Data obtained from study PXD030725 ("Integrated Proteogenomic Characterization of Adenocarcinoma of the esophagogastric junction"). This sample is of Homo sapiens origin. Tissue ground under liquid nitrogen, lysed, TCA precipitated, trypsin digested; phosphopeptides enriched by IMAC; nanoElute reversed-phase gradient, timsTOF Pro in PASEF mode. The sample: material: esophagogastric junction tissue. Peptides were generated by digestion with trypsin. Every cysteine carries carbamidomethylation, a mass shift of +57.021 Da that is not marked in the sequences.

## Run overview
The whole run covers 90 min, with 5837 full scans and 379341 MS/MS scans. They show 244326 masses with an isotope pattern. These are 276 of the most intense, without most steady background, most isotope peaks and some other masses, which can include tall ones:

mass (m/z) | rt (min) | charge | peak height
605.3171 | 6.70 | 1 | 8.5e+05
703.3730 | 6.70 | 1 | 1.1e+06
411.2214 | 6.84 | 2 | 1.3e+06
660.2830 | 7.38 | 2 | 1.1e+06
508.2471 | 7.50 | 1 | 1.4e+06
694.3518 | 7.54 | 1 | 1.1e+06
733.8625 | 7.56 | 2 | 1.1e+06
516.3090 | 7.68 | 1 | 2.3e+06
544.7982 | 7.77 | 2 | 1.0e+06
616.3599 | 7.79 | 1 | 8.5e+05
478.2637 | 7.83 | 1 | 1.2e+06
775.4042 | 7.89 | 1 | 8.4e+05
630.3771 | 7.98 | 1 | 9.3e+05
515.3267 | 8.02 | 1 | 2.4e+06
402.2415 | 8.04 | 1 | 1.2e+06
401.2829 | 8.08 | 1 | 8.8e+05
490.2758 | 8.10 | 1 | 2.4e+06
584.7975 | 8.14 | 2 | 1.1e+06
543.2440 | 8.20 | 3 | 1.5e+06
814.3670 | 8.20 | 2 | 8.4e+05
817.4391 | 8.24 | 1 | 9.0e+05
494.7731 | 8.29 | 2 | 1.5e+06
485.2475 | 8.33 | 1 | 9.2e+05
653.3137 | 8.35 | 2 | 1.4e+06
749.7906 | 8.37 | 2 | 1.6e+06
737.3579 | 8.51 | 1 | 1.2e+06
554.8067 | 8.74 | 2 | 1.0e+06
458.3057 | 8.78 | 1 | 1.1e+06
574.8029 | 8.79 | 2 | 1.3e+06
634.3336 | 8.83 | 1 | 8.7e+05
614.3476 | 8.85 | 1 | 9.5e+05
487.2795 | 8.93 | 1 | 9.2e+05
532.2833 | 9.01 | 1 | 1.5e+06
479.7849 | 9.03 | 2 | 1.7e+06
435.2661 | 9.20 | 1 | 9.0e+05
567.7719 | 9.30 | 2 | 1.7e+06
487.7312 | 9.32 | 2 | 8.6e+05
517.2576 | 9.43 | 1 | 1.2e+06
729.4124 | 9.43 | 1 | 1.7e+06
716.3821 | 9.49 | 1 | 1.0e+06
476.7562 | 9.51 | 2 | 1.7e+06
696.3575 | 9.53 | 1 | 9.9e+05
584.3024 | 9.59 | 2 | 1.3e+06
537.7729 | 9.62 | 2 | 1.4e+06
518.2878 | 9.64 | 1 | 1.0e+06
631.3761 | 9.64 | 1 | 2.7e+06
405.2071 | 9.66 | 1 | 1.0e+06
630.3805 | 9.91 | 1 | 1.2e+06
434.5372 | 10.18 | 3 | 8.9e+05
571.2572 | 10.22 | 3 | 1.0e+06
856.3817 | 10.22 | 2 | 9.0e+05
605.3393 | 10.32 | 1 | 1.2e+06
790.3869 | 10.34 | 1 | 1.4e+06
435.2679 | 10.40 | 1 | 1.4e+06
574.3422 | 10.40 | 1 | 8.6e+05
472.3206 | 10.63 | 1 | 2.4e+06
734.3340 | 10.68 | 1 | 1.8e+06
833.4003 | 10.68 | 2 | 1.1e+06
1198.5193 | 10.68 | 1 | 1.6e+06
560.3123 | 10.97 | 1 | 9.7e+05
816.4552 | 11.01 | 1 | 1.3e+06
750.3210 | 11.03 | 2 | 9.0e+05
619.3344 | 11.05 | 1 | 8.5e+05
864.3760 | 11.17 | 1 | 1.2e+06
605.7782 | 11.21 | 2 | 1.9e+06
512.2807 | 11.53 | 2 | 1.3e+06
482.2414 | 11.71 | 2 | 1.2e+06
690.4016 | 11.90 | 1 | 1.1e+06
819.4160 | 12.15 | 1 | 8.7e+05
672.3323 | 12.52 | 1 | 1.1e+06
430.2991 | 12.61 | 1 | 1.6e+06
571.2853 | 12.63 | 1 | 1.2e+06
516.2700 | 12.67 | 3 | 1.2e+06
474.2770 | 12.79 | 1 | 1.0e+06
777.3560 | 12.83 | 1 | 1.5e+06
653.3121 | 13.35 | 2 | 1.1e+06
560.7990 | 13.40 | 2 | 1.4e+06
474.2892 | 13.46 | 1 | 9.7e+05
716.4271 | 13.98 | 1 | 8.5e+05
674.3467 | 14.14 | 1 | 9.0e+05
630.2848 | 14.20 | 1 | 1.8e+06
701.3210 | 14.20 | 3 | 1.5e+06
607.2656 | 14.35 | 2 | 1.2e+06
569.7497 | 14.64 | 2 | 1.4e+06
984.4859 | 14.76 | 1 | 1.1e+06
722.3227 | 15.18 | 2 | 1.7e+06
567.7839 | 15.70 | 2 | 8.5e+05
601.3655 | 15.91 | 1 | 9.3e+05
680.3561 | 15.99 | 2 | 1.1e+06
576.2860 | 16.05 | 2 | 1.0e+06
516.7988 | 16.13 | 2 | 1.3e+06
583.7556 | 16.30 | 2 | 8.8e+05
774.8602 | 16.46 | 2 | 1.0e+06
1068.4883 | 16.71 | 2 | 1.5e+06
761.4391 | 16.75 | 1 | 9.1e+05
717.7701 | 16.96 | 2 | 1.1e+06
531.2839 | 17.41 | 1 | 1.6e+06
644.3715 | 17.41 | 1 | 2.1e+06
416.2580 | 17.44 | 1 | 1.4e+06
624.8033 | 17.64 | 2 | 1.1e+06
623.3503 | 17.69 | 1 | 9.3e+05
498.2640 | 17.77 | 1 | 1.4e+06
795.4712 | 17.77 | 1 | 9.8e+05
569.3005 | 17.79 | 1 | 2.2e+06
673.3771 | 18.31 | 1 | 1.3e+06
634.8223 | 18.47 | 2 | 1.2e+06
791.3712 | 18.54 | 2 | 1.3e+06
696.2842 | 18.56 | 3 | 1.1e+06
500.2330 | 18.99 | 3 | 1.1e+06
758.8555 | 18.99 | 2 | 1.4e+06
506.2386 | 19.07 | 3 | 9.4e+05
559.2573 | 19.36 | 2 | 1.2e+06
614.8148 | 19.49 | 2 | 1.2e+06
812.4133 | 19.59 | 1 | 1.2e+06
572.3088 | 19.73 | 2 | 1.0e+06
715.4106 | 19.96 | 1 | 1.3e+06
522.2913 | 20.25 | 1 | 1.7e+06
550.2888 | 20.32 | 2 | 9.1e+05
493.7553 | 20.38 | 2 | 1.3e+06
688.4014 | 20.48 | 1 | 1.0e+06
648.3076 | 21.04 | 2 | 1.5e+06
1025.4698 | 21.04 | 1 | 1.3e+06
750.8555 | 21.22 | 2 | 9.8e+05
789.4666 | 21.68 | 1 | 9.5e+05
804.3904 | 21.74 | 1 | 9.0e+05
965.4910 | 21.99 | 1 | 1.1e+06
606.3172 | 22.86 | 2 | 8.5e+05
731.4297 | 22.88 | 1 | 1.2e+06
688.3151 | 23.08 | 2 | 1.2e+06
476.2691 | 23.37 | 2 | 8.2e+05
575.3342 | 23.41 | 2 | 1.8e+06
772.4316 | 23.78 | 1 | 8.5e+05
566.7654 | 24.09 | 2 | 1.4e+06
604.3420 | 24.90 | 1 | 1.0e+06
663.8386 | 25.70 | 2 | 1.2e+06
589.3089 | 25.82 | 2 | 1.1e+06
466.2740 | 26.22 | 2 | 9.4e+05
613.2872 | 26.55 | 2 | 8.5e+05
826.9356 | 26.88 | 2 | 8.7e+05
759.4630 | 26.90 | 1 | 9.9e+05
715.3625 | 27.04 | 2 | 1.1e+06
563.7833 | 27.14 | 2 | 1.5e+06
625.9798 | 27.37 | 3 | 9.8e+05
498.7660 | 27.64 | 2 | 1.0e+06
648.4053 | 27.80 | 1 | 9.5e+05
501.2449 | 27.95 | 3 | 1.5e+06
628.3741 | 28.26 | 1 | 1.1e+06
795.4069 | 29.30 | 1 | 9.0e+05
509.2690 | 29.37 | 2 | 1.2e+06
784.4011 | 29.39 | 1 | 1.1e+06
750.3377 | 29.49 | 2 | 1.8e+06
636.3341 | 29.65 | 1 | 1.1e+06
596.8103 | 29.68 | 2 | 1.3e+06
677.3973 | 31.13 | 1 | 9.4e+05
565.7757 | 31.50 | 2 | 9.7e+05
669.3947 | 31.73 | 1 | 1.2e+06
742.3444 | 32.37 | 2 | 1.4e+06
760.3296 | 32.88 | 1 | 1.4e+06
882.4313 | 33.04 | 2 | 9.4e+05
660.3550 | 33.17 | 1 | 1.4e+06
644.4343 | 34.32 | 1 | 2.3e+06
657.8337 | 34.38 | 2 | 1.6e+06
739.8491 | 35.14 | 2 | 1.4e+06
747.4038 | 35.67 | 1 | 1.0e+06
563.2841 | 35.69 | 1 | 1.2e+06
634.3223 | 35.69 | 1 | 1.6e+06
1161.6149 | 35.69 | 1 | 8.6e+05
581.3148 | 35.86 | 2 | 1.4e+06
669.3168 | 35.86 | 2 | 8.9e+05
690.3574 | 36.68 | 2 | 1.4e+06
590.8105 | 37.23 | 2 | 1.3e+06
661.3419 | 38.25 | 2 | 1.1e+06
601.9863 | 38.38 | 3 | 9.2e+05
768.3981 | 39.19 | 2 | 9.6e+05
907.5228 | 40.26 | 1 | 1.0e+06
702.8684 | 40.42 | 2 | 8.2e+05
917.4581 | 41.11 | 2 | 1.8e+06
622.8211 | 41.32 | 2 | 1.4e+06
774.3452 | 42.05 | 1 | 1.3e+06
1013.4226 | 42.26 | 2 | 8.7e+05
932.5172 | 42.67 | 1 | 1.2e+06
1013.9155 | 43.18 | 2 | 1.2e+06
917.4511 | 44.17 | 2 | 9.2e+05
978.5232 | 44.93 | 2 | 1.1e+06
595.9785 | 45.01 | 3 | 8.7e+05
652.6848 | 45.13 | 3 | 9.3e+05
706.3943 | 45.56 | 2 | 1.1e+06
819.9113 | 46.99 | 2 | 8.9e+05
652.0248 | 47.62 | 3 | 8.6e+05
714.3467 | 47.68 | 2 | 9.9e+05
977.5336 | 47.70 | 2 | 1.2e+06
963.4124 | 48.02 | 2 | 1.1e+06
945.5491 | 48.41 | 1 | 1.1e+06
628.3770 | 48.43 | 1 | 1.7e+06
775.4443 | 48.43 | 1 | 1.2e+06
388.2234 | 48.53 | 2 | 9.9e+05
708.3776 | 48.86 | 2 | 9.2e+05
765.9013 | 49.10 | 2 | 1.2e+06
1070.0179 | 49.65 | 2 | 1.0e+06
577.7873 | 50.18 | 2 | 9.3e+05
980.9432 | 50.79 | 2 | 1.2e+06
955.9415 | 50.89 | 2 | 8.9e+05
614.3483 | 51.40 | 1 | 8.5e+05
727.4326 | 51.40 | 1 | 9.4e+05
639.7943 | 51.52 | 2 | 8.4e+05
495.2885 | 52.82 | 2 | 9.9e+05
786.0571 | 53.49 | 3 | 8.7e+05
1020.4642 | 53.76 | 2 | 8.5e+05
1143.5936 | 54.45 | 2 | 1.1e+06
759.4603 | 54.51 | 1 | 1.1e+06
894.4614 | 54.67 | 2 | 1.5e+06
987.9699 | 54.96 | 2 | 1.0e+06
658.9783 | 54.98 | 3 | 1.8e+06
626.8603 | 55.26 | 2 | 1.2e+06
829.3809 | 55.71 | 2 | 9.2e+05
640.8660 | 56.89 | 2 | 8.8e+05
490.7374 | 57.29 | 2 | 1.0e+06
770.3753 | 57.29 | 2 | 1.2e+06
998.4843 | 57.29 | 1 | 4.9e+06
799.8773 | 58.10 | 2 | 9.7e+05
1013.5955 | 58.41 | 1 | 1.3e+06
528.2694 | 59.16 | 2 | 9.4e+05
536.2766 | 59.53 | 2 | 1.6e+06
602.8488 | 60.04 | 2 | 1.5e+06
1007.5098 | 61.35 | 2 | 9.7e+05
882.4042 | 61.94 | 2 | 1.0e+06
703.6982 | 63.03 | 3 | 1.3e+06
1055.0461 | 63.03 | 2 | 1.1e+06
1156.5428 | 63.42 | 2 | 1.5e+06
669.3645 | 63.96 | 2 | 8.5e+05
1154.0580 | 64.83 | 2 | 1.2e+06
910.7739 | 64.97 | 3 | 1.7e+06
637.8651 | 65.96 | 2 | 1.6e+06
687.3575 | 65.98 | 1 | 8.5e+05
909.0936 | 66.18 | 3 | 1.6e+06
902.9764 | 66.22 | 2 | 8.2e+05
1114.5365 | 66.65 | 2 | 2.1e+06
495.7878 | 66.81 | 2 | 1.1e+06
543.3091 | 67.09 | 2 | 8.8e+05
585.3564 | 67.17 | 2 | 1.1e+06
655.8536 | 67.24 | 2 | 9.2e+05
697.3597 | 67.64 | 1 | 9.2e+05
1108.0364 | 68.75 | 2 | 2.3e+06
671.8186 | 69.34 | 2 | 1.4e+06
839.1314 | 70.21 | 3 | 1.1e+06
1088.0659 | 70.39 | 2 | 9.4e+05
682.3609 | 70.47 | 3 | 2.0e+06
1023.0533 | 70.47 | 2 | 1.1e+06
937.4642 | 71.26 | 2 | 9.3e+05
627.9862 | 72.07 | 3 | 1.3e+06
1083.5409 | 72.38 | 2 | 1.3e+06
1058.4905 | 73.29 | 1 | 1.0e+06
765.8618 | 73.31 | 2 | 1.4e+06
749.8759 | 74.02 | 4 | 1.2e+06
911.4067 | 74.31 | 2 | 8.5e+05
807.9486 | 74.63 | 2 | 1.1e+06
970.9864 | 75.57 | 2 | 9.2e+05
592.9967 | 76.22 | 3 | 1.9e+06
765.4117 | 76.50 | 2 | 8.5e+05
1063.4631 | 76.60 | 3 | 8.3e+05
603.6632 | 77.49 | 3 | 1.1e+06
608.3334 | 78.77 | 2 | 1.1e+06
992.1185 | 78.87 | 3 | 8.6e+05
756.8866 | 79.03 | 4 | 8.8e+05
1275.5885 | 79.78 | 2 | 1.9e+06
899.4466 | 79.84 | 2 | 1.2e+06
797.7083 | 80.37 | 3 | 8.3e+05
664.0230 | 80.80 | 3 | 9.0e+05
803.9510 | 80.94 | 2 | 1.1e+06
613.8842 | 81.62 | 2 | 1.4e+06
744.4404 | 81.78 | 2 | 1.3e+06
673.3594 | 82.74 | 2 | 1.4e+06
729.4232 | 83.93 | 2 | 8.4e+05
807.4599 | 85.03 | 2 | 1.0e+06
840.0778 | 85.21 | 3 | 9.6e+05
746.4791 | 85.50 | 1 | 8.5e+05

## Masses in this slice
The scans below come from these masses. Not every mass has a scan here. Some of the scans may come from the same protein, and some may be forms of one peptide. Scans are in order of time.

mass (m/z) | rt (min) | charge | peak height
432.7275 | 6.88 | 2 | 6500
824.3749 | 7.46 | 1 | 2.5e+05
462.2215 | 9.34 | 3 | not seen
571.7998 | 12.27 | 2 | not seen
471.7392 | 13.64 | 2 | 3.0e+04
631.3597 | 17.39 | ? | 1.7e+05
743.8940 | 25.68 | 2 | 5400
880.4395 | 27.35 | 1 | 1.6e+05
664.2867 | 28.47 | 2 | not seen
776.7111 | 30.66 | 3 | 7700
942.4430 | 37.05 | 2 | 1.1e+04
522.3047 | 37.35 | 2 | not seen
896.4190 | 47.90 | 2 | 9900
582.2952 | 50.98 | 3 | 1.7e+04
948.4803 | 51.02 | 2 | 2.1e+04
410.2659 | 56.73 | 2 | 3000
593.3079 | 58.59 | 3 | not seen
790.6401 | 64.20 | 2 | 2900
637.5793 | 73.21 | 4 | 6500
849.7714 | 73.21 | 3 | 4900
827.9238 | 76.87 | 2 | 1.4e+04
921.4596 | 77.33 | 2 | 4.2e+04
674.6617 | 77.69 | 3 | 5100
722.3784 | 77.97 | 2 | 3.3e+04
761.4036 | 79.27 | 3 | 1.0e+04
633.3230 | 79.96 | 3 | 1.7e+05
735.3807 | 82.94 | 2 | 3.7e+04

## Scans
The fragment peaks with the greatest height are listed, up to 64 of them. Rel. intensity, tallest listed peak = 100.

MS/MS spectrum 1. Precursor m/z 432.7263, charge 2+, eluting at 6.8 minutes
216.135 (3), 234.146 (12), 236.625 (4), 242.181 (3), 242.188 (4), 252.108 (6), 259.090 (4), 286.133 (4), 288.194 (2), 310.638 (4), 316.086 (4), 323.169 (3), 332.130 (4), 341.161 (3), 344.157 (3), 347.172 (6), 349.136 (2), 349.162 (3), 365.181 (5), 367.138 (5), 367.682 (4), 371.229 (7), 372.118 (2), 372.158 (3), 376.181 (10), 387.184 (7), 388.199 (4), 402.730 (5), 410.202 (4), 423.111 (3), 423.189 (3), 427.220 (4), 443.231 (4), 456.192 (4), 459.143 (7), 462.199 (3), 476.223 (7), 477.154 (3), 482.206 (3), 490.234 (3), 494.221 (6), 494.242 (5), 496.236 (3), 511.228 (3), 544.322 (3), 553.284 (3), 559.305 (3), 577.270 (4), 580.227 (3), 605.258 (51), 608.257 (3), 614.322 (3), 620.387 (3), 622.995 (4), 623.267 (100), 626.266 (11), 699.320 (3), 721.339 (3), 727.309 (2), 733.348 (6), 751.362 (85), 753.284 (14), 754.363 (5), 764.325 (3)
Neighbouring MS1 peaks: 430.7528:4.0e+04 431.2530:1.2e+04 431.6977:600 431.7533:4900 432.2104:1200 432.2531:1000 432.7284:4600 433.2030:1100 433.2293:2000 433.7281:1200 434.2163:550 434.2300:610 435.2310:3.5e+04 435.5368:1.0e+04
Sequence: IKEEMSK
Est. probability: 95%
Matched peaks: y2-H2O at 216.14 | y2 at 234.15 | b2 at 242.19 | int(EE) at 259.09 | y3-H2O at 347.17 | y3 at 365.18 | b3 at 371.23 | y6++ at 376.18 | int(KEE) at 387.18 | y4-H2O at 476.22 | y4 at 494.22 | y5-H2O at 605.26 | y5 at 623.27 | y6-H2O at 733.35 | y6 at 751.36

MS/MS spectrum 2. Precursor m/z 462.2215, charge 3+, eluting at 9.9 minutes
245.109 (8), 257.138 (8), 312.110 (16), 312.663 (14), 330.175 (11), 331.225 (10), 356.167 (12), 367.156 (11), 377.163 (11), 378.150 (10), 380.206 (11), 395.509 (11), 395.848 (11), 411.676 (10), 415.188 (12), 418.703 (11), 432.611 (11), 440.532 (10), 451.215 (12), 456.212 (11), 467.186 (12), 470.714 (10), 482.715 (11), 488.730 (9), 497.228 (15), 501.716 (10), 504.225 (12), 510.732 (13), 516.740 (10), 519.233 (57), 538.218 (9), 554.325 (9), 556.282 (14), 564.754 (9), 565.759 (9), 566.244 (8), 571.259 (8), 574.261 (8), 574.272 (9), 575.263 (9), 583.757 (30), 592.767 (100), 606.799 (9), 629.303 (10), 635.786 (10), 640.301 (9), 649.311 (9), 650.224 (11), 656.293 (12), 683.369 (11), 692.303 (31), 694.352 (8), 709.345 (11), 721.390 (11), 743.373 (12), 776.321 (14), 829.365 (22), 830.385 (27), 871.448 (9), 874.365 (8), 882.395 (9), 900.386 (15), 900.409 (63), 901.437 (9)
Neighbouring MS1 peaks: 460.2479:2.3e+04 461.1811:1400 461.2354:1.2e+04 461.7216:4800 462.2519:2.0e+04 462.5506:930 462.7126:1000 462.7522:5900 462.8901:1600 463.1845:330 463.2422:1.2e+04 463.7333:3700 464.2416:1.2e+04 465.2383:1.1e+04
Sequence: SLFHAHEEATDK
Est. probability: 99%
Matched peaks: y2-NH3 at 245.11 | b3-H2O at 330.18 | int(FHA) at 356.17 | y7++ at 415.19 | precursor-H2O+++ at 456.21 | int(AHEE) at 467.19 | y9-NH3++ at 510.73 | y9++ at 519.23 | b5 at 556.28 | y10-H2O++ at 583.76 | y10++ at 592.77 | y11-H2O++ at 640.30 | y11++ at 649.31 | y6 at 692.30 | y7 at 829.37 | y8-H2O at 882.40 | y8 at 900.41

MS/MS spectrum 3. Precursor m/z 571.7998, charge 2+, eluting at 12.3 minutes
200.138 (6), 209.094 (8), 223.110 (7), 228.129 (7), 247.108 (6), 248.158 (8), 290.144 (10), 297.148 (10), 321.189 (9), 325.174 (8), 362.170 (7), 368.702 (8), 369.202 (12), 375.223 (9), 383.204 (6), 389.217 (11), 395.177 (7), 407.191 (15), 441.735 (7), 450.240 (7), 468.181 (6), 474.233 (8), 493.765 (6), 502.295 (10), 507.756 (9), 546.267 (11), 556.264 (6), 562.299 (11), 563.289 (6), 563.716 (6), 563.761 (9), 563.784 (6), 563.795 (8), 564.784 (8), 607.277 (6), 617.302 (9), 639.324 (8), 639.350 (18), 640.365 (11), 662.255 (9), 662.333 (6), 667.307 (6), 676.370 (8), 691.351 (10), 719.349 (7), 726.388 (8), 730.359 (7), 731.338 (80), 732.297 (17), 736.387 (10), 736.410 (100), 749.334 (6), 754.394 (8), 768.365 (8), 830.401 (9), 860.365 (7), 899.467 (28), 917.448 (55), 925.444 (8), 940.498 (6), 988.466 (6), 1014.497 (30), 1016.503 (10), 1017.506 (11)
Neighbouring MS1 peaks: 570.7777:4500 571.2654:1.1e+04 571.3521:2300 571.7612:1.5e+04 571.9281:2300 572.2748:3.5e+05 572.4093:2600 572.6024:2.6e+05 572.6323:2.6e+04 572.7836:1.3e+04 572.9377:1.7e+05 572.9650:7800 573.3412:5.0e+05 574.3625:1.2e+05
Sequence: KDYPHLVDR
Est. probability: 99%
Matched peaks: y2 at 290.14 | y6++ at 368.70 | y3 at 389.22 | b3 at 407.19 | y7-NH3++ at 441.74 | y7++ at 450.24 | y4 at 502.30 | y8++ at 507.76 | int(PHLVD) at 562.30 | precursor-NH3++ at 563.29 | y5 at 639.35 | a6 at 726.39 | b6-H2O at 736.39 | y6 at 736.41 | b6 at 754.39 | y7 at 899.47 | y8 at 1014.50

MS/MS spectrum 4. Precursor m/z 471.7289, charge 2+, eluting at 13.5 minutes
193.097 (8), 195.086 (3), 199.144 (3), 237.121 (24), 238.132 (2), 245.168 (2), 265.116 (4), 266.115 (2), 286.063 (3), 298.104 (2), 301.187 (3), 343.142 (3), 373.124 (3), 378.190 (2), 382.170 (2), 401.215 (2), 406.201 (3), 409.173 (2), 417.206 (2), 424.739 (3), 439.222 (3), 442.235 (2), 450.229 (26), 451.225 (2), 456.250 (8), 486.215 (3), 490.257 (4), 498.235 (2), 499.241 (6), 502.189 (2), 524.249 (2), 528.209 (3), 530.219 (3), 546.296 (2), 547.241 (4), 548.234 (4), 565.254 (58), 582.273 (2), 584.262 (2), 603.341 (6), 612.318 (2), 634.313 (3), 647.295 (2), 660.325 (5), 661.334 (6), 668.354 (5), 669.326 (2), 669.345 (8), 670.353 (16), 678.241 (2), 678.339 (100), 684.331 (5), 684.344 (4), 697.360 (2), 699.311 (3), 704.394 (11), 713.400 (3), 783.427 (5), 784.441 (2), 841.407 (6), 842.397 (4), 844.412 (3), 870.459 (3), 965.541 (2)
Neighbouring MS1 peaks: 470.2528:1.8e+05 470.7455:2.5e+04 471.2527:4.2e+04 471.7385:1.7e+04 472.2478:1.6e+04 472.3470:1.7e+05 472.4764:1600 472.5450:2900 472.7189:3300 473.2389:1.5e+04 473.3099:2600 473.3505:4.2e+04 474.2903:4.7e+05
Sequence: TYLDTSSR
Est. probability: 99%
Matched peaks: a2 at 237.12 | b2 at 265.12 | y4 at 450.23 | y5-H2O at 547.24 | y5-NH3 at 548.23 | y5 at 565.25 | y6-H2O at 660.33 | y6 at 678.34 | y7 at 841.41

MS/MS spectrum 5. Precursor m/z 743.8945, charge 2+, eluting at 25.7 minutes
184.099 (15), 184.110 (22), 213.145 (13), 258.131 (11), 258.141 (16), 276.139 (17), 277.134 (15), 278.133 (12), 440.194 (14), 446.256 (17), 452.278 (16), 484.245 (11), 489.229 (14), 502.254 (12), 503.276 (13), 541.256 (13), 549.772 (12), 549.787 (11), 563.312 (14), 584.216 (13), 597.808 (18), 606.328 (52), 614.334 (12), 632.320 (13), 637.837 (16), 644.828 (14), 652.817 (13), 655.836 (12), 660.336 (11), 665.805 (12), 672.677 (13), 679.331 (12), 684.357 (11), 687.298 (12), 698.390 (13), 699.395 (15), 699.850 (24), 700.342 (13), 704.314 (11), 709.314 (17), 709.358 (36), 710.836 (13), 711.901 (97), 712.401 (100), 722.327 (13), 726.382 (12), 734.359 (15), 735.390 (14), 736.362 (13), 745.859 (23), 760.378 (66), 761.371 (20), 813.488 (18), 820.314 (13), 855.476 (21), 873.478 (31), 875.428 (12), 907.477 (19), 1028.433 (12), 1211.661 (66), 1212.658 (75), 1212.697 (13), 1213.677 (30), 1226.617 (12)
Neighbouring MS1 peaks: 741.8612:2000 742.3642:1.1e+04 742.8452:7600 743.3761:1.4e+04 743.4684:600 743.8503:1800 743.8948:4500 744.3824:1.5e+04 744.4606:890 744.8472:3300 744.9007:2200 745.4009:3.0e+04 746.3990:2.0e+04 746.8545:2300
Sequence: M[Oxidation]KPQLLQENLEK
Est. probability: 99%
Matched peaks: b2-H2O at 258.13 | y2-H2O at 258.14 | b2 at 276.14 | b8-NH3++ at 484.25 | y4 at 503.28 | b9++ at 549.79 | b10-NH3++ at 597.81 | b10++ at 606.33 | b5 at 614.33 | y5 at 632.32 | precursor-CH4SO++ at 711.90 | precursor-CH4SO++ isotope at 712.40 | precursor-NH3++ at 735.39 | y6 at 760.38 | b7 at 855.48 | y7 at 873.48 | b10 at 1211.66 | b10 isotope at 1212.66

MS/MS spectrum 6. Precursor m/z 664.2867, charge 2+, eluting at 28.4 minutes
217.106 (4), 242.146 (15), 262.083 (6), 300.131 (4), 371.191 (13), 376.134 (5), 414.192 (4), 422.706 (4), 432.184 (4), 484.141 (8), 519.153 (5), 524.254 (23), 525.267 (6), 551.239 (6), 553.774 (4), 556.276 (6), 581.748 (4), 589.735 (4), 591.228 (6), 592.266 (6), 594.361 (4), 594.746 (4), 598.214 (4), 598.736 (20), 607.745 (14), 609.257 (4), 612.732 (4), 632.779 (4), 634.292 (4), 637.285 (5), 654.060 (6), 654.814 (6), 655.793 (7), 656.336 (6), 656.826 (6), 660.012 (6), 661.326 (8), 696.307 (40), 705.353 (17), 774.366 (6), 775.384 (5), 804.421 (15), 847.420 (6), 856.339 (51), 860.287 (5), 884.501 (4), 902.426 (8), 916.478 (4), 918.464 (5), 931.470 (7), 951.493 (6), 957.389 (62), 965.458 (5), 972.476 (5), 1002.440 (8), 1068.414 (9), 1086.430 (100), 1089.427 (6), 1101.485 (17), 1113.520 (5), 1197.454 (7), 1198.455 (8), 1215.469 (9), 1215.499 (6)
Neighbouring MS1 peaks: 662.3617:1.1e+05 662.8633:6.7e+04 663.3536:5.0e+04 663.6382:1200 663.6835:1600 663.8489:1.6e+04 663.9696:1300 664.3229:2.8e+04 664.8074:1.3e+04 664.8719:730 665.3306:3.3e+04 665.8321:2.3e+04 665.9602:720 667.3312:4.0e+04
Sequence: IQETCGDWYR
Est. probability: 99%
Matched peaks: b2 at 242.15 | int(TC) at 262.08 | b3 at 371.19 | y3 at 524.25 | y9-H2O++ at 598.74 | y9++ at 607.75 | y5 at 696.31 | y6 at 856.34 | y7 at 957.39 | y8-H2O at 1068.41 | y8 at 1086.43 | y9-NH3 at 1197.45 | y9-NH3 isotope at 1198.46

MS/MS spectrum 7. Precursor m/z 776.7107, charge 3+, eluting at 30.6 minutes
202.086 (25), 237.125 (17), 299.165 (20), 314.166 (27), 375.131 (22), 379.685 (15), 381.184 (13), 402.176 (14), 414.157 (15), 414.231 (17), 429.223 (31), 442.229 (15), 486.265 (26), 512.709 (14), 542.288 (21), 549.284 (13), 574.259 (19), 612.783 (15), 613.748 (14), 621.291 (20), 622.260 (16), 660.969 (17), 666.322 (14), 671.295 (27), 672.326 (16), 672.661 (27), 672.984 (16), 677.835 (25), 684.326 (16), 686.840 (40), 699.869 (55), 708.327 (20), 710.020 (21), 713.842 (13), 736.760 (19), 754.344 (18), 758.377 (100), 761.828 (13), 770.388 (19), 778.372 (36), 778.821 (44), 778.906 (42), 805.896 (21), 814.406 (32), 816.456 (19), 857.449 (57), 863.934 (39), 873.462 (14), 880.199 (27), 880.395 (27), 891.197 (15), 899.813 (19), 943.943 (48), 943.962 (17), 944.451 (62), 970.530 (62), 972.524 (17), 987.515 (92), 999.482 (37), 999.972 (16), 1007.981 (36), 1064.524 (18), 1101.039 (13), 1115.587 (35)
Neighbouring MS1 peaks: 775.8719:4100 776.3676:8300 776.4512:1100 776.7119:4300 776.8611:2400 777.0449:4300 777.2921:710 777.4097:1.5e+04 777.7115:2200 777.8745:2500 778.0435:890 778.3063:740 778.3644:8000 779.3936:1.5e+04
Sequence: EAIQCVDNNQSVLVSAHTSAGK
Est. probability: 90%
Matched peaks: b3 at 314.17 | int(CVD) at 375.13 | a4 at 414.23 | y9++ at 429.22 | b4 at 442.23 | y19+++ at 672.33 | y19+++ isotope at 672.66 | y14++ at 699.87 | y20+++ at 710.02 | y8 at 758.38 | y16-NH3++ at 805.90 | y16++ at 814.41 | y9 at 857.45 | y17++ at 863.93 | y18++ at 943.96 | y10 at 970.53 | y19-NH3++ at 999.48 | y19++ at 1007.98 | y20++ at 1064.52

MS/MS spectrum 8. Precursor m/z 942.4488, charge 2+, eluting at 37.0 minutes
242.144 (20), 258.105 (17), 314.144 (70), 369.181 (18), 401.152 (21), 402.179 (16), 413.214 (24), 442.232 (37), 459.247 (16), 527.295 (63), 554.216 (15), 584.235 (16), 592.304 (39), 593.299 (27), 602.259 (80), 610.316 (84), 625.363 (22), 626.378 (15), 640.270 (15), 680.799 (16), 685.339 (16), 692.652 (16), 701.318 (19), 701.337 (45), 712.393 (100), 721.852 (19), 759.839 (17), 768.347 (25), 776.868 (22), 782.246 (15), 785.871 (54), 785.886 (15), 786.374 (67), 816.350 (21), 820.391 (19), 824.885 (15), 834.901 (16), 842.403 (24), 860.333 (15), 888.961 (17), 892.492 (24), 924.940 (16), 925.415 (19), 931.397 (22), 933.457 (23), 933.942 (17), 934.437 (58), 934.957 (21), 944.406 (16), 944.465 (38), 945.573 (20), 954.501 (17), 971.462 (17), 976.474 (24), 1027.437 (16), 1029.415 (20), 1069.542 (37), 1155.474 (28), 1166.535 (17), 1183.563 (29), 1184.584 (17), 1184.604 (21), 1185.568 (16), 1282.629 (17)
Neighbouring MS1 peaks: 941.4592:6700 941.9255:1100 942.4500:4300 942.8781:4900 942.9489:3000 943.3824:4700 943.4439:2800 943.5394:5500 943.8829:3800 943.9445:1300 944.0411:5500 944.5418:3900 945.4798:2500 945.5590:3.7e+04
Compared with scan 7, this peptide measures about 444.23 Da lighter. Shared peaks include scan 7's b4. Moved by the same mass, divided by the ion's charge: that scan's y8 to 314.14 (y3 here), y9 to 413.21 (y4 here), y18++ to 721.85 (y13++ here), y19++ to 785.87 (y14++ here), y20++ to 842.40 (y15++ here).
Sequence: EAIQCVDNNQSVLVSAH
Est. probability: 98%
Matched peaks: y3 at 314.14 | int(IQC) at 402.18 | y4 at 413.21 | b4 at 442.23 | b5 at 602.26 | y6 at 625.36 | b6 at 701.34 | y7 at 712.39 | y13++ at 721.85 | y14-H2O++ at 776.87 | y14++ at 785.87 | y14++ isotope at 786.37 | b7 at 816.35 | y15++ at 842.40 | precursor-H2O++ at 933.46 | precursor-NH3++ at 933.94 | y9 at 954.50 | b10-NH3 at 1155.47 | y11-NH3 at 1166.54 | y11 at 1183.56 | y12 at 1282.63

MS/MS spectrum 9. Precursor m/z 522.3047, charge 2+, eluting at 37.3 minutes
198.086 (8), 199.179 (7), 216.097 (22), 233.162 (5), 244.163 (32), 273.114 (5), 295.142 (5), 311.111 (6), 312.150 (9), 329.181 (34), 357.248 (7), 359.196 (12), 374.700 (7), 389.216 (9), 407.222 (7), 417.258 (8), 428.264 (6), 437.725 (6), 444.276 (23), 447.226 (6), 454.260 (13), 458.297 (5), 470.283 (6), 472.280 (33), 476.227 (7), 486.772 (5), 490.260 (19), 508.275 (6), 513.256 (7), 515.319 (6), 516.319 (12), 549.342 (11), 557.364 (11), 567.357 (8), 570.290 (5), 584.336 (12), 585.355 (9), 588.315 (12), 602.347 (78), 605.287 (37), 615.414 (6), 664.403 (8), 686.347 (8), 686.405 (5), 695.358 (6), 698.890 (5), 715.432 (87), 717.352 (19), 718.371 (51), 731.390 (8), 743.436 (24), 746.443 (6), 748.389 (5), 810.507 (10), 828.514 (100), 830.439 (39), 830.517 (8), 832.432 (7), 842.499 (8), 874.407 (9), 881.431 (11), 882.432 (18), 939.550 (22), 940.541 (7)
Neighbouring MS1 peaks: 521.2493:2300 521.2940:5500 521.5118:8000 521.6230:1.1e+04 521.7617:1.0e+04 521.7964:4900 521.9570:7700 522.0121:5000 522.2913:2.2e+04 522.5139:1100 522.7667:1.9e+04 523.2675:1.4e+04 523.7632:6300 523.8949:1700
Sequence: SQLLSGTLPK
Est. probability: 50%
Not ruled out: SQILSGTLPK (prob. 50%)
Mass alone cannot separate the I and L versions.
Matched peaks (best match): b2-H2O at 198.09 | b2 at 216.10 | y2 at 244.16 | b3-NH3 at 312.15 | b3 at 329.18 | y3 at 357.25 | y4 at 458.30 | y9-NH3++ at 470.28 | y5 at 515.32 | y6-H2O at 584.34 | y6 at 602.35 | y7 at 715.43 | y8-H2O at 810.51 | y8 at 828.51 | y9-NH3 at 939.55
Probable second peptide in the scan: YYLDSLDR, 2+, precursor 522.75. Ions: y4 at 490.26 | y5 at 605.29 | y6 at 718.37 | y7 at 881.43

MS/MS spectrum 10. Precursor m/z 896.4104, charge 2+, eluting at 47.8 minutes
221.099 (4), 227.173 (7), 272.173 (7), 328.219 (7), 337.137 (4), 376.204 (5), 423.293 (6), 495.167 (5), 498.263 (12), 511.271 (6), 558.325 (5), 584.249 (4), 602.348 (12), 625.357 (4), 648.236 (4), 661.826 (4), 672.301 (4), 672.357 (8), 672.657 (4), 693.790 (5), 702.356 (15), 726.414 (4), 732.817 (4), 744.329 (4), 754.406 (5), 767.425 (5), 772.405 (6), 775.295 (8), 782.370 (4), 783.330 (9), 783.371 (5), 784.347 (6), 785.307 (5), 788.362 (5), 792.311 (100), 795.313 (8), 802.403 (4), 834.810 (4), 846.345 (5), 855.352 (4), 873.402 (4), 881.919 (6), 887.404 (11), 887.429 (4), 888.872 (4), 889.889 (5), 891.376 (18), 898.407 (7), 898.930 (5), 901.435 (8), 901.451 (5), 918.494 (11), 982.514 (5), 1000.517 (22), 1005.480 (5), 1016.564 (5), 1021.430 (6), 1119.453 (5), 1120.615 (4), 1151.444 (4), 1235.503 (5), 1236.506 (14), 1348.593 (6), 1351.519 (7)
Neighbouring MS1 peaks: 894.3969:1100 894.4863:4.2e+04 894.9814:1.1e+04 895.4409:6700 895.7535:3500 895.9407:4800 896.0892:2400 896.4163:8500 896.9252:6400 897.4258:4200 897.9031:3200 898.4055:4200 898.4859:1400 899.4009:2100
Sequence: LLTLDSEEVPEACCR
Est. probability: 99%
Matched peaks: b2 at 227.17 | b3 at 328.22 | b4-H2O at 423.29 | b6-H2O at 625.36 | y12++ at 732.82 | b7-H2O at 754.41 | b7 at 772.41 | y6-NH3 at 775.30 | y13++ at 783.33 | y6 at 792.31 | precursor-H2O++ at 887.40 | y7 at 891.38 | b8 at 901.45 | b9-H2O at 982.51 | b9 at 1000.52 | y10 at 1236.51 | y11 at 1351.52

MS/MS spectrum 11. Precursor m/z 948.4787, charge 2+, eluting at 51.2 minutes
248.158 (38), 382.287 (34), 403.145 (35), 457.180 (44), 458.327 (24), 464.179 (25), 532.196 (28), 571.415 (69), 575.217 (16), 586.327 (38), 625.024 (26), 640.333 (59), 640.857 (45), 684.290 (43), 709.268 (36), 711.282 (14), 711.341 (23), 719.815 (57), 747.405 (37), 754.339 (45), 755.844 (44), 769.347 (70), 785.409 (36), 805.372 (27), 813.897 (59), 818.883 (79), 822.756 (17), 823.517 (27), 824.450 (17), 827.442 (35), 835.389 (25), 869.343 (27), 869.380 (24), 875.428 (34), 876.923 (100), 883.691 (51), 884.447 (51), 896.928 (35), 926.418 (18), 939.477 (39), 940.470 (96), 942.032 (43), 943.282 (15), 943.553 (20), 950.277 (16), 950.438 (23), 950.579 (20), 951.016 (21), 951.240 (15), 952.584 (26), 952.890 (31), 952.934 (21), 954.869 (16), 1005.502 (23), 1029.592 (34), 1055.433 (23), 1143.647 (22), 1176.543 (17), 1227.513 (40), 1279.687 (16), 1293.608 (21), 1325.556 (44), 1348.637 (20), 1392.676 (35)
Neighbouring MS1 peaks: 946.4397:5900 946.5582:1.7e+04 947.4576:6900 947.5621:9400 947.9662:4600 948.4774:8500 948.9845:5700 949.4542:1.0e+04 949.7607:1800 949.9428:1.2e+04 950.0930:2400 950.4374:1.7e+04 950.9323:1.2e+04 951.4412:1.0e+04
Sequence: EDGTTLHDGFHDLVVLK
Est. probability: 99%
Matched peaks: b4 at 403.15 | int(HDGF) at 457.18 | y4 at 458.33 | y5 at 571.42 | y11++ at 640.33 | b13++ at 719.82 | y13++ at 747.41 | b7 at 754.34 | b14++ at 769.35 | b15++ at 818.88 | y7 at 823.52 | b8 at 869.38 | b16++ at 875.43 | precursor-H2O++ at 939.48 | b10-H2O at 1055.43 | y11 at 1279.69 | b12 at 1325.56

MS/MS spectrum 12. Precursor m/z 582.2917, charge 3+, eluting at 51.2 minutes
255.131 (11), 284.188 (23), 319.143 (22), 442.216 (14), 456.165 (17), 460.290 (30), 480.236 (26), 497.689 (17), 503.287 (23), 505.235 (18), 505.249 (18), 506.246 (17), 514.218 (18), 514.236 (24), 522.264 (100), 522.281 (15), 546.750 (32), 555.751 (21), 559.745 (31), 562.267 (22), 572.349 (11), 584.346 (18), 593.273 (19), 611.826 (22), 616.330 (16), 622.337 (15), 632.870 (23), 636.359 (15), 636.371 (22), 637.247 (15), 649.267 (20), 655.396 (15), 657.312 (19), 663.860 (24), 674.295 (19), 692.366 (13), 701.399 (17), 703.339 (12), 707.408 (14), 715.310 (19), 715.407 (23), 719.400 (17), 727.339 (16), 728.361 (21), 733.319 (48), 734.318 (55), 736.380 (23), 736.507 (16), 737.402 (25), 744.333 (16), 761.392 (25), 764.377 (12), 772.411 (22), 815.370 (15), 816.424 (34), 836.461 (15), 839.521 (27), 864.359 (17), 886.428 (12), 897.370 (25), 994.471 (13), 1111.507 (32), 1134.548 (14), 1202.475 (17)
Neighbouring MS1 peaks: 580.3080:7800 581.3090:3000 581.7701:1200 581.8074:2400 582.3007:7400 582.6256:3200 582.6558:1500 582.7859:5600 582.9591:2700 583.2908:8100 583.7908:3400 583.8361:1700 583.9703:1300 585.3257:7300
Sequence: KMEDASAYLTLPSYR
Est. probability: 90%
Matched peaks: b9++ at 505.24 | y4 at 522.26 | b10-H2O++ at 546.75 | b10++ at 555.75 | b7-H2O at 715.31 | b7 at 733.32

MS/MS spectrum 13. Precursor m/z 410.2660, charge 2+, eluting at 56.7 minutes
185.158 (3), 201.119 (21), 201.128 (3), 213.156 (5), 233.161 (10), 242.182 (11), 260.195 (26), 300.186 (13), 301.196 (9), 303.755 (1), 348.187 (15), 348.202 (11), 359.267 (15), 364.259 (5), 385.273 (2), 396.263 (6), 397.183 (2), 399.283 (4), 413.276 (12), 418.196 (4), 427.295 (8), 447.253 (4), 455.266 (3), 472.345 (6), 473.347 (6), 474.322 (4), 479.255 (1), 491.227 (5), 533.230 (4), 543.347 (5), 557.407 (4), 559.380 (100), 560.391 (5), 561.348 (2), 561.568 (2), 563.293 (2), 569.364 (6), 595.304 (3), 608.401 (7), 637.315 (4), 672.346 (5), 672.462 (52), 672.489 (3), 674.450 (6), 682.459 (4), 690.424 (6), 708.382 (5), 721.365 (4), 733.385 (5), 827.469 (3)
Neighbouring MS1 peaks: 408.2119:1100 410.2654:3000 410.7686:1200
Sequence: FISLVLK
Est. probability: 85%
Matched peaks: a2 at 233.16 | y2 at 260.20 | b3 at 348.19 | y3 at 359.27 | int(ISLV) at 413.28 | y4 at 472.35 | y5 at 559.38 | y6 at 672.46

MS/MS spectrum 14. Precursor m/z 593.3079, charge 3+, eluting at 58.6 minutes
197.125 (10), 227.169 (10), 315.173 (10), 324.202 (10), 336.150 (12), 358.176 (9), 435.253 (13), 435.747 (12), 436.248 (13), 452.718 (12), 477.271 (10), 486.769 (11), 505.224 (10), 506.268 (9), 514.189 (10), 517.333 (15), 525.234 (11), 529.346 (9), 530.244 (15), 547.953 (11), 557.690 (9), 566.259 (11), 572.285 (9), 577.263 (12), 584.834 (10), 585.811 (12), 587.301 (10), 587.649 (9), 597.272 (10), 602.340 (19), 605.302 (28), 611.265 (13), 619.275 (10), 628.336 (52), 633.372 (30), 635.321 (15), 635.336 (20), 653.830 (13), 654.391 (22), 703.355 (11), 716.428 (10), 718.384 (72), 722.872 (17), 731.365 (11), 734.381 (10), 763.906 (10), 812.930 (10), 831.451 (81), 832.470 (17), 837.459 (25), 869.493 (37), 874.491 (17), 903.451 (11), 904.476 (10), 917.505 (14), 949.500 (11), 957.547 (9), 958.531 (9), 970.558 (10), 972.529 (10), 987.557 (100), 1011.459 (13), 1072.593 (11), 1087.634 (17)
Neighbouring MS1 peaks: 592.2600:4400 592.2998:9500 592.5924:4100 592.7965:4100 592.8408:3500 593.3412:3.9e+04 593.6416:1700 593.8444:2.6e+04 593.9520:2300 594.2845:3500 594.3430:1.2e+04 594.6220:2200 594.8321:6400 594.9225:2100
Sequence: HPVTAENDFLHSLLGK
Est. probability: 75%
Matched peaks: b5 at 506.27 | y5 at 517.33 | precursor-H2O+++ at 587.30 | b6 at 635.32 | y6 at 654.39 | y13++ at 722.87 | b13++ at 731.37 | y14-NH3++ at 763.91 | b9 at 1011.46

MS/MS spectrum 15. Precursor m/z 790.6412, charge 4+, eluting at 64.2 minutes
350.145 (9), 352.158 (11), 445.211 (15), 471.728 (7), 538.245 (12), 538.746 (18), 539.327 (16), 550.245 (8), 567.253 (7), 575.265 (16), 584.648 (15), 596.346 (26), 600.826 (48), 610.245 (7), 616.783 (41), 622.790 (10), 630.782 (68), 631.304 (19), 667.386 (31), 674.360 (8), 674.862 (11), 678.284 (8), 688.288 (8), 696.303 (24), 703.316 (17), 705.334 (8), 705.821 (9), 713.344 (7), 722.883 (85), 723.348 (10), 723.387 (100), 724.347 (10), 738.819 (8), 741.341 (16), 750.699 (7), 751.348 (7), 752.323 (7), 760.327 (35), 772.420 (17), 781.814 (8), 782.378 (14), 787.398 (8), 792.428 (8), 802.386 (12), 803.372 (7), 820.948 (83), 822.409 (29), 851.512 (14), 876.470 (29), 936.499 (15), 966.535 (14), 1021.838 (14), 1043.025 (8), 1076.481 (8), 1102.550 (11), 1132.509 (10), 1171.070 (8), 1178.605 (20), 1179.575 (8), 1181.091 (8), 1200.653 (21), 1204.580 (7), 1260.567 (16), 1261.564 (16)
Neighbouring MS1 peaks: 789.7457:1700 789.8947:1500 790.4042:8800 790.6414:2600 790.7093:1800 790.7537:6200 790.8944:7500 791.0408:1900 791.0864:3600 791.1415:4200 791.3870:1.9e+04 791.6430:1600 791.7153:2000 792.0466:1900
Sequence: no confident match

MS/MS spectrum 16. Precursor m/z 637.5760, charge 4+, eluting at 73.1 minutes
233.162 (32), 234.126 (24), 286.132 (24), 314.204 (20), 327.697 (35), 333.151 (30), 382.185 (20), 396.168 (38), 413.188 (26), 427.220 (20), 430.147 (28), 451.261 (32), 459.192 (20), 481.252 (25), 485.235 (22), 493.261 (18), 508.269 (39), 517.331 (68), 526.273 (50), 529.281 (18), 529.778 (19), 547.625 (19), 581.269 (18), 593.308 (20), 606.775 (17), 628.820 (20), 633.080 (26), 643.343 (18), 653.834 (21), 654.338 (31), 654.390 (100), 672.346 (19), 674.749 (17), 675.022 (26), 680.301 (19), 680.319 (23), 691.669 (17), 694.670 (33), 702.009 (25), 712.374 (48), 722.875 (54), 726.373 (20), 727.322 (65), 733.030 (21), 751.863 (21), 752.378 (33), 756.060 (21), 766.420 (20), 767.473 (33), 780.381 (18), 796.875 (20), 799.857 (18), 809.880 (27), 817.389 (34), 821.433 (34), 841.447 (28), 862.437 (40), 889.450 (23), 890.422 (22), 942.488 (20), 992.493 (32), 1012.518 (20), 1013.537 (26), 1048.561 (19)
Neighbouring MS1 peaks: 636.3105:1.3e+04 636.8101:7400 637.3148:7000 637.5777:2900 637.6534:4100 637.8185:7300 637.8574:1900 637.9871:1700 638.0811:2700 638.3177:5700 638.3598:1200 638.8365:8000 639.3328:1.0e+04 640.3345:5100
Sequence: QHFIPFHPVTAENDFLHSLLGK
Est. probability: 90%
Matched peaks: int(SLL) at 314.20 | y6++ at 327.70 | int(PFH) at 382.19 | b3-NH3 at 396.17 | b3 at 413.19 | int(LHSL) at 451.26 | int(FHPV) at 481.25 | b4-H2O at 508.27 | y5 at 517.33 | b4 at 526.27 | y15+++ at 547.63 | y16+++ at 593.31 | precursor-H2O++++ at 633.08 | y6 at 654.39 | y12++ at 672.35 | y19+++ at 712.37 | y13++ at 722.88 | b6-H2O at 752.38 | y7 at 767.47 | b14++ at 817.39 | y16++ at 889.45 | b7-NH3 at 890.42

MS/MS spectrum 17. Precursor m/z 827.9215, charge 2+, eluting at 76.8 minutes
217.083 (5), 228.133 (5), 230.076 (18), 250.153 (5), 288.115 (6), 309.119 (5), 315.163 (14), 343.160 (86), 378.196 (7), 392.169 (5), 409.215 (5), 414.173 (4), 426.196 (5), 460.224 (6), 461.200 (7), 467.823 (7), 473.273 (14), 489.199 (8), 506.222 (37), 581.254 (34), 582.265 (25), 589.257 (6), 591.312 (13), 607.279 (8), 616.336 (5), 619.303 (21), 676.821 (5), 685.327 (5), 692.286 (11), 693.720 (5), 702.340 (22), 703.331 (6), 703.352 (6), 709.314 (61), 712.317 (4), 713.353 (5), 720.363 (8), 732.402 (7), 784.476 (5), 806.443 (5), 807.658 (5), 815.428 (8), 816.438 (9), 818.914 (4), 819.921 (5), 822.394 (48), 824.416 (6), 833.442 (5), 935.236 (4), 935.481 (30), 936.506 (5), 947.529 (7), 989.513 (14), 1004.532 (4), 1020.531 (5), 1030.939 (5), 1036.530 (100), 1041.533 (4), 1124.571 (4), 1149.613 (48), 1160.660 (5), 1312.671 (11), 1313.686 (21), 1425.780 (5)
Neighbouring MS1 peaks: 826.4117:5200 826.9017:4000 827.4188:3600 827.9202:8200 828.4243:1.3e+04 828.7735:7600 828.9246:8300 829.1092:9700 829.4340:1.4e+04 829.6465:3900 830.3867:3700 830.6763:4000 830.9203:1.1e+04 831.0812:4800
Sequence: NDIYITLLQGDFDK
Est. probability: 99%
Matched peaks: b2 at 230.08 | a3 at 315.16 | b3 at 343.16 | y3 at 409.22 | b4-NH3 at 489.20 | b4 at 506.22 | y5 at 581.25 | a5 at 591.31 | b5 at 619.30 | y6-NH3 at 692.29 | b6-H2O at 702.34 | b6-NH3 at 703.33 | y6 at 709.31 | b6 at 720.36 | b7-H2O at 815.43 | precursor-H2O++ at 818.91 | y7 at 822.39 | b7 at 833.44 | y8 at 935.48 | y9 at 1036.53 | y10 at 1149.61 | y11 at 1312.67 | y12 at 1425.78

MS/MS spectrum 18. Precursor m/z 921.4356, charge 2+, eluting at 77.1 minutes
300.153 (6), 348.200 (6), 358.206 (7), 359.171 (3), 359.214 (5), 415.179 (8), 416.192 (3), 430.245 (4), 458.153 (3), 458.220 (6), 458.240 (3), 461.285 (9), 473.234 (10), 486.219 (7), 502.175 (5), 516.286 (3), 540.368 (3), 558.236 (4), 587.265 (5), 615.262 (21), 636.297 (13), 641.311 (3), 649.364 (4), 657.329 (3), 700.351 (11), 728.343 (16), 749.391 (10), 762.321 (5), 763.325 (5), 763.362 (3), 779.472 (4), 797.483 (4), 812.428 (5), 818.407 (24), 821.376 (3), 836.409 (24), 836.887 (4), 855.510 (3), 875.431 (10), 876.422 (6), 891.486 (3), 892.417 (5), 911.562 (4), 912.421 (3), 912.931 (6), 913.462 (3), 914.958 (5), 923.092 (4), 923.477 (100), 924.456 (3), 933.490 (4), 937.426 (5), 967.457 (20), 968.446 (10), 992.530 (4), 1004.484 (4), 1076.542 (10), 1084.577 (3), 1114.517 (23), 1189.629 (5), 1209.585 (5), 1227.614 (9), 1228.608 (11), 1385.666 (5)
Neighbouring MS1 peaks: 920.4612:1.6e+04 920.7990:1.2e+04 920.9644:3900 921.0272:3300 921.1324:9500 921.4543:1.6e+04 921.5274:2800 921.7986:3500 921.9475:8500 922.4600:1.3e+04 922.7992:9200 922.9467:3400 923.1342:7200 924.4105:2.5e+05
Sequence: IGEDAELFMSLYDPNK
Est. probability: 99%
Matched peaks: b3 at 300.15 | y3 at 358.21 | b4 at 415.18 | a5 at 458.22 | y4 at 473.23 | b5 at 486.22 | a6 at 587.27 | b6 at 615.26 | y5 at 636.30 | a7 at 700.35 | b7 at 728.34 | y6 at 749.39 | y13-NH3++ at 763.36 | y7-H2O at 818.41 | y7 at 836.41 | b8 at 875.43 | precursor-H2O++ at 912.42 | precursor-NH3++ at 912.93 | y8 at 967.46 | y9 at 1114.52 | y10-H2O at 1209.59 | y10 at 1227.61 | y10 isotope at 1228.61

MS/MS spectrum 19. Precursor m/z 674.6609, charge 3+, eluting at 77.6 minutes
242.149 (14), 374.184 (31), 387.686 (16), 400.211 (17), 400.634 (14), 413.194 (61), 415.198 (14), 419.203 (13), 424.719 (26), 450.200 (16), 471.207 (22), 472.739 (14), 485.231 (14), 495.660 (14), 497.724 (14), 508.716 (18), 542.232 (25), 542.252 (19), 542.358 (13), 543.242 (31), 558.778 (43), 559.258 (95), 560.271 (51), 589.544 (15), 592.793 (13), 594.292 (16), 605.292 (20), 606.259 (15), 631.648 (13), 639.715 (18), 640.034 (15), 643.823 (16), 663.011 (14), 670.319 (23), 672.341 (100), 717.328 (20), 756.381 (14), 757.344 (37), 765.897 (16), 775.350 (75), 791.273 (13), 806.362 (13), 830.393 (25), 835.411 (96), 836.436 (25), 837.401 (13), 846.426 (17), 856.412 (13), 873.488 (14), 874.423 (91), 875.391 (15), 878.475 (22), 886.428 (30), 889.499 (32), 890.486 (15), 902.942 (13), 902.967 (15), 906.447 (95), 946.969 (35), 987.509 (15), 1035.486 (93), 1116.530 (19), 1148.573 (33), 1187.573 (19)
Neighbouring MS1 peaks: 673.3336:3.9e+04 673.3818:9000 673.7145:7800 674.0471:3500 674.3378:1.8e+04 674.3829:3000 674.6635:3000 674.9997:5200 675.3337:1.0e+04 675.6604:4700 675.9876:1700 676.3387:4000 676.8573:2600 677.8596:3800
Sequence: FQHFNTVLEAYIQQHF
Est. probability: 99%
Matched peaks: int(IQ) at 242.15 | b3 at 413.19 | y4-NH3 at 542.23 | b4-H2O at 542.25 | b4-NH3 at 543.24 | b9++ at 558.78 | y4 at 559.26 | b4 at 560.27 | b10++ at 594.29 | y5 at 672.34 | b6-H2O at 757.34 | b6 at 775.35 | y6 at 835.41 | a7 at 846.43 | b7-H2O at 856.41 | b7 at 874.42 | y7 at 906.45 | b8 at 987.51 | y8 at 1035.49 | b9 at 1116.53 | y9 at 1148.57 | b10 at 1187.57

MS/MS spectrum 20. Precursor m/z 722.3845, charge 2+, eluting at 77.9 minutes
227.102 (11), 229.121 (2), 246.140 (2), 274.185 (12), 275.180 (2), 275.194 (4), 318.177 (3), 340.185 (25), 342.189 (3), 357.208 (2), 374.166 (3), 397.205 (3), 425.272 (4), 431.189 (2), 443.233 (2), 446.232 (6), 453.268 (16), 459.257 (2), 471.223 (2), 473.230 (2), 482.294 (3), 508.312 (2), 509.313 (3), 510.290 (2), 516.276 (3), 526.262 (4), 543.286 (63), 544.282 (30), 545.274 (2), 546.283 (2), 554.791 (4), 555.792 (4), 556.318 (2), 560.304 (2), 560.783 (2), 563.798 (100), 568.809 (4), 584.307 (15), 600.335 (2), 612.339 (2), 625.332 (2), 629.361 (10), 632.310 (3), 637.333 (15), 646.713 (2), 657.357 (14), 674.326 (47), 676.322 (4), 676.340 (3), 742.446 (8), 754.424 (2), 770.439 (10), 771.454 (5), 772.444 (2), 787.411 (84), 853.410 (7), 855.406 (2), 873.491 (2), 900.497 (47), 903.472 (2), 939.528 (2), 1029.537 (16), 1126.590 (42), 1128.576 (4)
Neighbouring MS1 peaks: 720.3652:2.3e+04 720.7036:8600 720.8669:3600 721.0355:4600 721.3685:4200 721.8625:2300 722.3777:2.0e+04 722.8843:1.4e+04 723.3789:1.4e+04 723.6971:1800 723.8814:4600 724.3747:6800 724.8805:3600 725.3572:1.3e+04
Sequence: LGFPEIIMPGDVR
Est. probability: 99%
Matched peaks: int(PE) at 227.10 | y2 at 274.19 | b3 at 318.18 | int(PEI) at 340.19 | int(FPE) at 374.17 | int(GFPE) at 431.19 | y4 at 446.23 | int(PEII) at 453.27 | a5 at 516.28 | b5-H2O at 526.26 | y5 at 543.29 | b5 at 544.28 | y10-H2O++ at 554.79 | y10++ at 563.80 | int(PEIIM) at 584.31 | a6 at 629.36 | y11++ at 637.33 | b6 at 657.36 | y6 at 674.33 | a7 at 742.45 | b7 at 770.44 | y7 at 787.41 | y8 at 900.50 | y9 at 1029.54 | y10 at 1126.59

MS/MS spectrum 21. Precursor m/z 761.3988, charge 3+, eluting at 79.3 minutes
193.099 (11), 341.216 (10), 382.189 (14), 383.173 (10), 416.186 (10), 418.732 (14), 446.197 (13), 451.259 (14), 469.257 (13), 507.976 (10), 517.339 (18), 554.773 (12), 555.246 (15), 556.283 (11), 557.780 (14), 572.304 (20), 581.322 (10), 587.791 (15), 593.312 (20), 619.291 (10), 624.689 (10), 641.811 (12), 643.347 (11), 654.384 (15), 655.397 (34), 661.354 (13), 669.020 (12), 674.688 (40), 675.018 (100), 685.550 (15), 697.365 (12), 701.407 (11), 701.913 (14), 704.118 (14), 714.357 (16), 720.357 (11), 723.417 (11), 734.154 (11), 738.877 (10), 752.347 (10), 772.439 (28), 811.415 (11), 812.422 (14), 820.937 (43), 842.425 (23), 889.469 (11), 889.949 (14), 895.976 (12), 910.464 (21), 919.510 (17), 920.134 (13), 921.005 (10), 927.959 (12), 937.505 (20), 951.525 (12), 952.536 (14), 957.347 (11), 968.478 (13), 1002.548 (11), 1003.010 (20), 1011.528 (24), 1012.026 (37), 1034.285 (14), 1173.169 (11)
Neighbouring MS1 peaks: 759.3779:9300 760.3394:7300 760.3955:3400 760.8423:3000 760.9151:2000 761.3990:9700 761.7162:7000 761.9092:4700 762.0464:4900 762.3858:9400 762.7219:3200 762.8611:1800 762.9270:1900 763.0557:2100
Against scan 16, this peptide measures about 265.10 Da lighter. The peaks in common include that scan's y5, y6 and y16++.
Sequence: FIPFHPVTAENDFLHSLLGK
Est. probability: 70%
Matched peaks: y5 at 517.34 | y10++ at 572.30 | y6 at 654.38 | y18+++ at 674.69 | y13-NH3++ at 714.36 | y15-NH3++ at 812.42 | y15++ at 820.94 | y16++ at 889.47 | y18-NH3++ at 1003.01 | y18++ at 1011.53 | y18++ isotope at 1012.03

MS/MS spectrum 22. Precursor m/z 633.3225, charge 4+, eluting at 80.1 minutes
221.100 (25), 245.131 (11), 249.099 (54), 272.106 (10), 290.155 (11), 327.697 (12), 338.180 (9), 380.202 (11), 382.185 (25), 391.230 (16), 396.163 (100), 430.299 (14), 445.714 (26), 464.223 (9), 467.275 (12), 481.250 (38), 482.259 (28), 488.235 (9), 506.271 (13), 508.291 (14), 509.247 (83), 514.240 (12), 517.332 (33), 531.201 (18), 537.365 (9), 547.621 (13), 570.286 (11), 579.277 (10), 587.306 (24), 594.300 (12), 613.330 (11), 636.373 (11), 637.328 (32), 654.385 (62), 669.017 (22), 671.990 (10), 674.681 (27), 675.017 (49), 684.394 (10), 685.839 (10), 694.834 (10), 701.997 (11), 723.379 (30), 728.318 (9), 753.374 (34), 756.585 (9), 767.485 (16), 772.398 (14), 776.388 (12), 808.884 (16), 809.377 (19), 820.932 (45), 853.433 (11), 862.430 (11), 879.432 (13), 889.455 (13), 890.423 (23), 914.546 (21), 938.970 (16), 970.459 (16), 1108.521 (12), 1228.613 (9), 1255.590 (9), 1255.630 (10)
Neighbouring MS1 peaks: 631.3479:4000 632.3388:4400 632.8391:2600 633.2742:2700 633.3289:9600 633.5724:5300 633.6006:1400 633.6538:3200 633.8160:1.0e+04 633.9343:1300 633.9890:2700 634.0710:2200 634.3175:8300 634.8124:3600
Against scan 16, the neutral mass is about 17.01 Da lighter. The peaks in common include scan 16's y5, y6, y6++, y7, y15+++ and y16++. Moved by the same mass, divided by the ion's charge: scan 16's b3 to 396.16, b4 to 509.25, b14++ to 808.88.
Sequence: [Gln->pyro-Glu]-QHFIPFHPVTAENDFLHSLLGK
Est. probability: 99%
Matched peaks: a2 at 221.10 | b2 at 249.10 | y6++ at 327.70 | int(LHS) at 338.18 | int(PFH) at 382.19 | b3 at 396.16 | y4 at 430.30 | b7++ at 445.71 | a4 at 481.25 | y13+++ at 482.26 | b4 at 509.25 | y5 at 517.33 | y15+++ at 547.62 | b10++ at 594.30 | y6-H2O at 636.37 | y6 at 654.39 | b17+++ at 671.99 | y18+++ at 674.68 | y18+++ isotope at 675.02 | b12-NH3++ at 685.84 | b6 at 753.37 | y7 at 767.49 | y14++ at 772.40 | b20+++ at 776.39 | b14++ at 808.88 | y15++ at 820.93 | a7 at 862.43 | y16++ at 889.46 | b7 at 890.42 | y8 at 914.55 | b16++ at 938.97 | b8-NH3 at 970.46 | y11-NH3 at 1255.63

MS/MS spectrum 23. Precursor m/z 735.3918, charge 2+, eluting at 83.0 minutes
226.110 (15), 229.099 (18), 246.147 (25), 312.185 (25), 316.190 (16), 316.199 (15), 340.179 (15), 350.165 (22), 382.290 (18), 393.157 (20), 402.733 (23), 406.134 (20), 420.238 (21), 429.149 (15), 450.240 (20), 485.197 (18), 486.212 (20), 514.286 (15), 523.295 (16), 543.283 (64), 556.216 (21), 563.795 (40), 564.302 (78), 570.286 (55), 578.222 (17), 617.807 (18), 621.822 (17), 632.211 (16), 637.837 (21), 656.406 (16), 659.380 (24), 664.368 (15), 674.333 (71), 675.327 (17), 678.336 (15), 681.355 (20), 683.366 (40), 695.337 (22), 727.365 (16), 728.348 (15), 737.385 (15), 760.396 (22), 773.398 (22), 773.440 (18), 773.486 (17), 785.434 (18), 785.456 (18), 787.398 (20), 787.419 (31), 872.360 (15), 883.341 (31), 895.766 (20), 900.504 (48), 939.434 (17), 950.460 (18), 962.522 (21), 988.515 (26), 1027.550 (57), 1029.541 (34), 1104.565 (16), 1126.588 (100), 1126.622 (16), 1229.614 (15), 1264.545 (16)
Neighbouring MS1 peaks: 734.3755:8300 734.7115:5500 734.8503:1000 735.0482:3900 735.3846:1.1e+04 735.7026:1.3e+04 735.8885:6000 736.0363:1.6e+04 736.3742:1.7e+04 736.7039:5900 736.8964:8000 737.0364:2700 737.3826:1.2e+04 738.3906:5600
Against scan 20, the neutral mass is about 26.01 Da heavier. The peaks in common include that scan's y5, y6, y7, y8, y9, y10 and y10++. Moved by the same mass: that scan's b5 to 570.29, b6 to 683.37.
Sequence: [Delta:H(2)C(2)]-LGFPEIIMPGDVR
Est. probability: 85%
Matched peaks: a3 at 316.20 | y5 at 543.28 | y10++ at 563.80 | b5 at 570.29 | y6 at 674.33 | b6 at 683.37 | y7 at 787.42 | y8 at 900.50 | y9 at 1029.54 | y10 at 1126.59

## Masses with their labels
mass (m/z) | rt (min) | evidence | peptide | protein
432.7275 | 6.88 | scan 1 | IKEEMSK | DOCK2
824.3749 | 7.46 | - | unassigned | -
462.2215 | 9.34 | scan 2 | SLFHAHEEATDK | DOCK2
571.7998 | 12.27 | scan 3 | KDYPHLVDR | DOCK2
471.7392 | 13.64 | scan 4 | TYLDTSSR | DOCK2
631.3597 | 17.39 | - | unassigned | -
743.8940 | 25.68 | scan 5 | M[Oxidation]KPQLLQENLEK | DOCK2
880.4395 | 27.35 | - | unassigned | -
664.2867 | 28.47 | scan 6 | IQETCGDWYR | DOCK2
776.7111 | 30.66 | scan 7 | EAIQCVDNNQSVLVSAHTSAGK | MTREX
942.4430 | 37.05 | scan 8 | EAIQCVDNNQSVLVSAH | MTREX
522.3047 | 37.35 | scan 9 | SQLLSGTLPK (I or L uncertain) | DOCK2 (or a close relative)
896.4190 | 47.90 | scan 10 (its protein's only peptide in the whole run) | LLTLDSEEVPEACCR | TSPAN18 (rests on one peptide)
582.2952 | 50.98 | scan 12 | KMEDASAYLTLPSYR | DOCK2
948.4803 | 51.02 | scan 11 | EDGTTLHDGFHDLVVLK | DOCK2
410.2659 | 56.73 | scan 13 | FISLVLK | PPP6R2 (or a close relative)
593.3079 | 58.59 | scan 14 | HPVTAENDFLHSLLGK (uncertain) | DOCK2, if the peptide is right
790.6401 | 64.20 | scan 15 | unassigned | -
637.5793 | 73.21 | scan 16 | QHFIPFHPVTAENDFLHSLLGK | DOCK2
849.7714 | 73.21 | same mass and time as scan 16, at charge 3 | QHFIPFHPVTAENDFLHSLLGK | DOCK2
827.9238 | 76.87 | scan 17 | NDIYITLLQGDFDK | DOCK2
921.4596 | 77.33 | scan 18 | IGEDAELFMSLYDPNK | DOCK2
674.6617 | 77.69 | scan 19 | FQHFNTVLEAYIQQHF | DOCK2
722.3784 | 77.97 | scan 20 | LGFPEIIMPGDVR | DOCK2
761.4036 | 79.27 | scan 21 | FIPFHPVTAENDFLHSLLGK (uncertain) | DOCK2, if the peptide is right
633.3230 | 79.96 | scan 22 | [Gln->pyro-Glu]-QHFIPFHPVTAENDFLHSLLGK | DOCK2
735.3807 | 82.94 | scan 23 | [Delta:H(2)C(2)]-LGFPEIIMPGDVR | DOCK2

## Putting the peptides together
- Scans 1, 2, 3, 4, 5, 6, 9, 11, 12, 16, 17, 18, 19, 20, 22 and 23: 14 peptides of Dedicator of cytokinesis protein 2 (DOCK2, Q92608). These scans cover residues 37-46, 129-138, 182-193, 198-204, 234-249, 345-366, 395-403, 411-437, 537-553, 558-572, 625-636, 689-704 and 719-726 of its 1830 residues. 1 of the peptides could also come from a close relative. Scans 14 and 21 may belong here too.
- Scans 7 and 8: 2 peptides of Exosome RNA helicase MTR4 (MTREX, P42285). These scans cover residues 146-167 of its 1042 residues.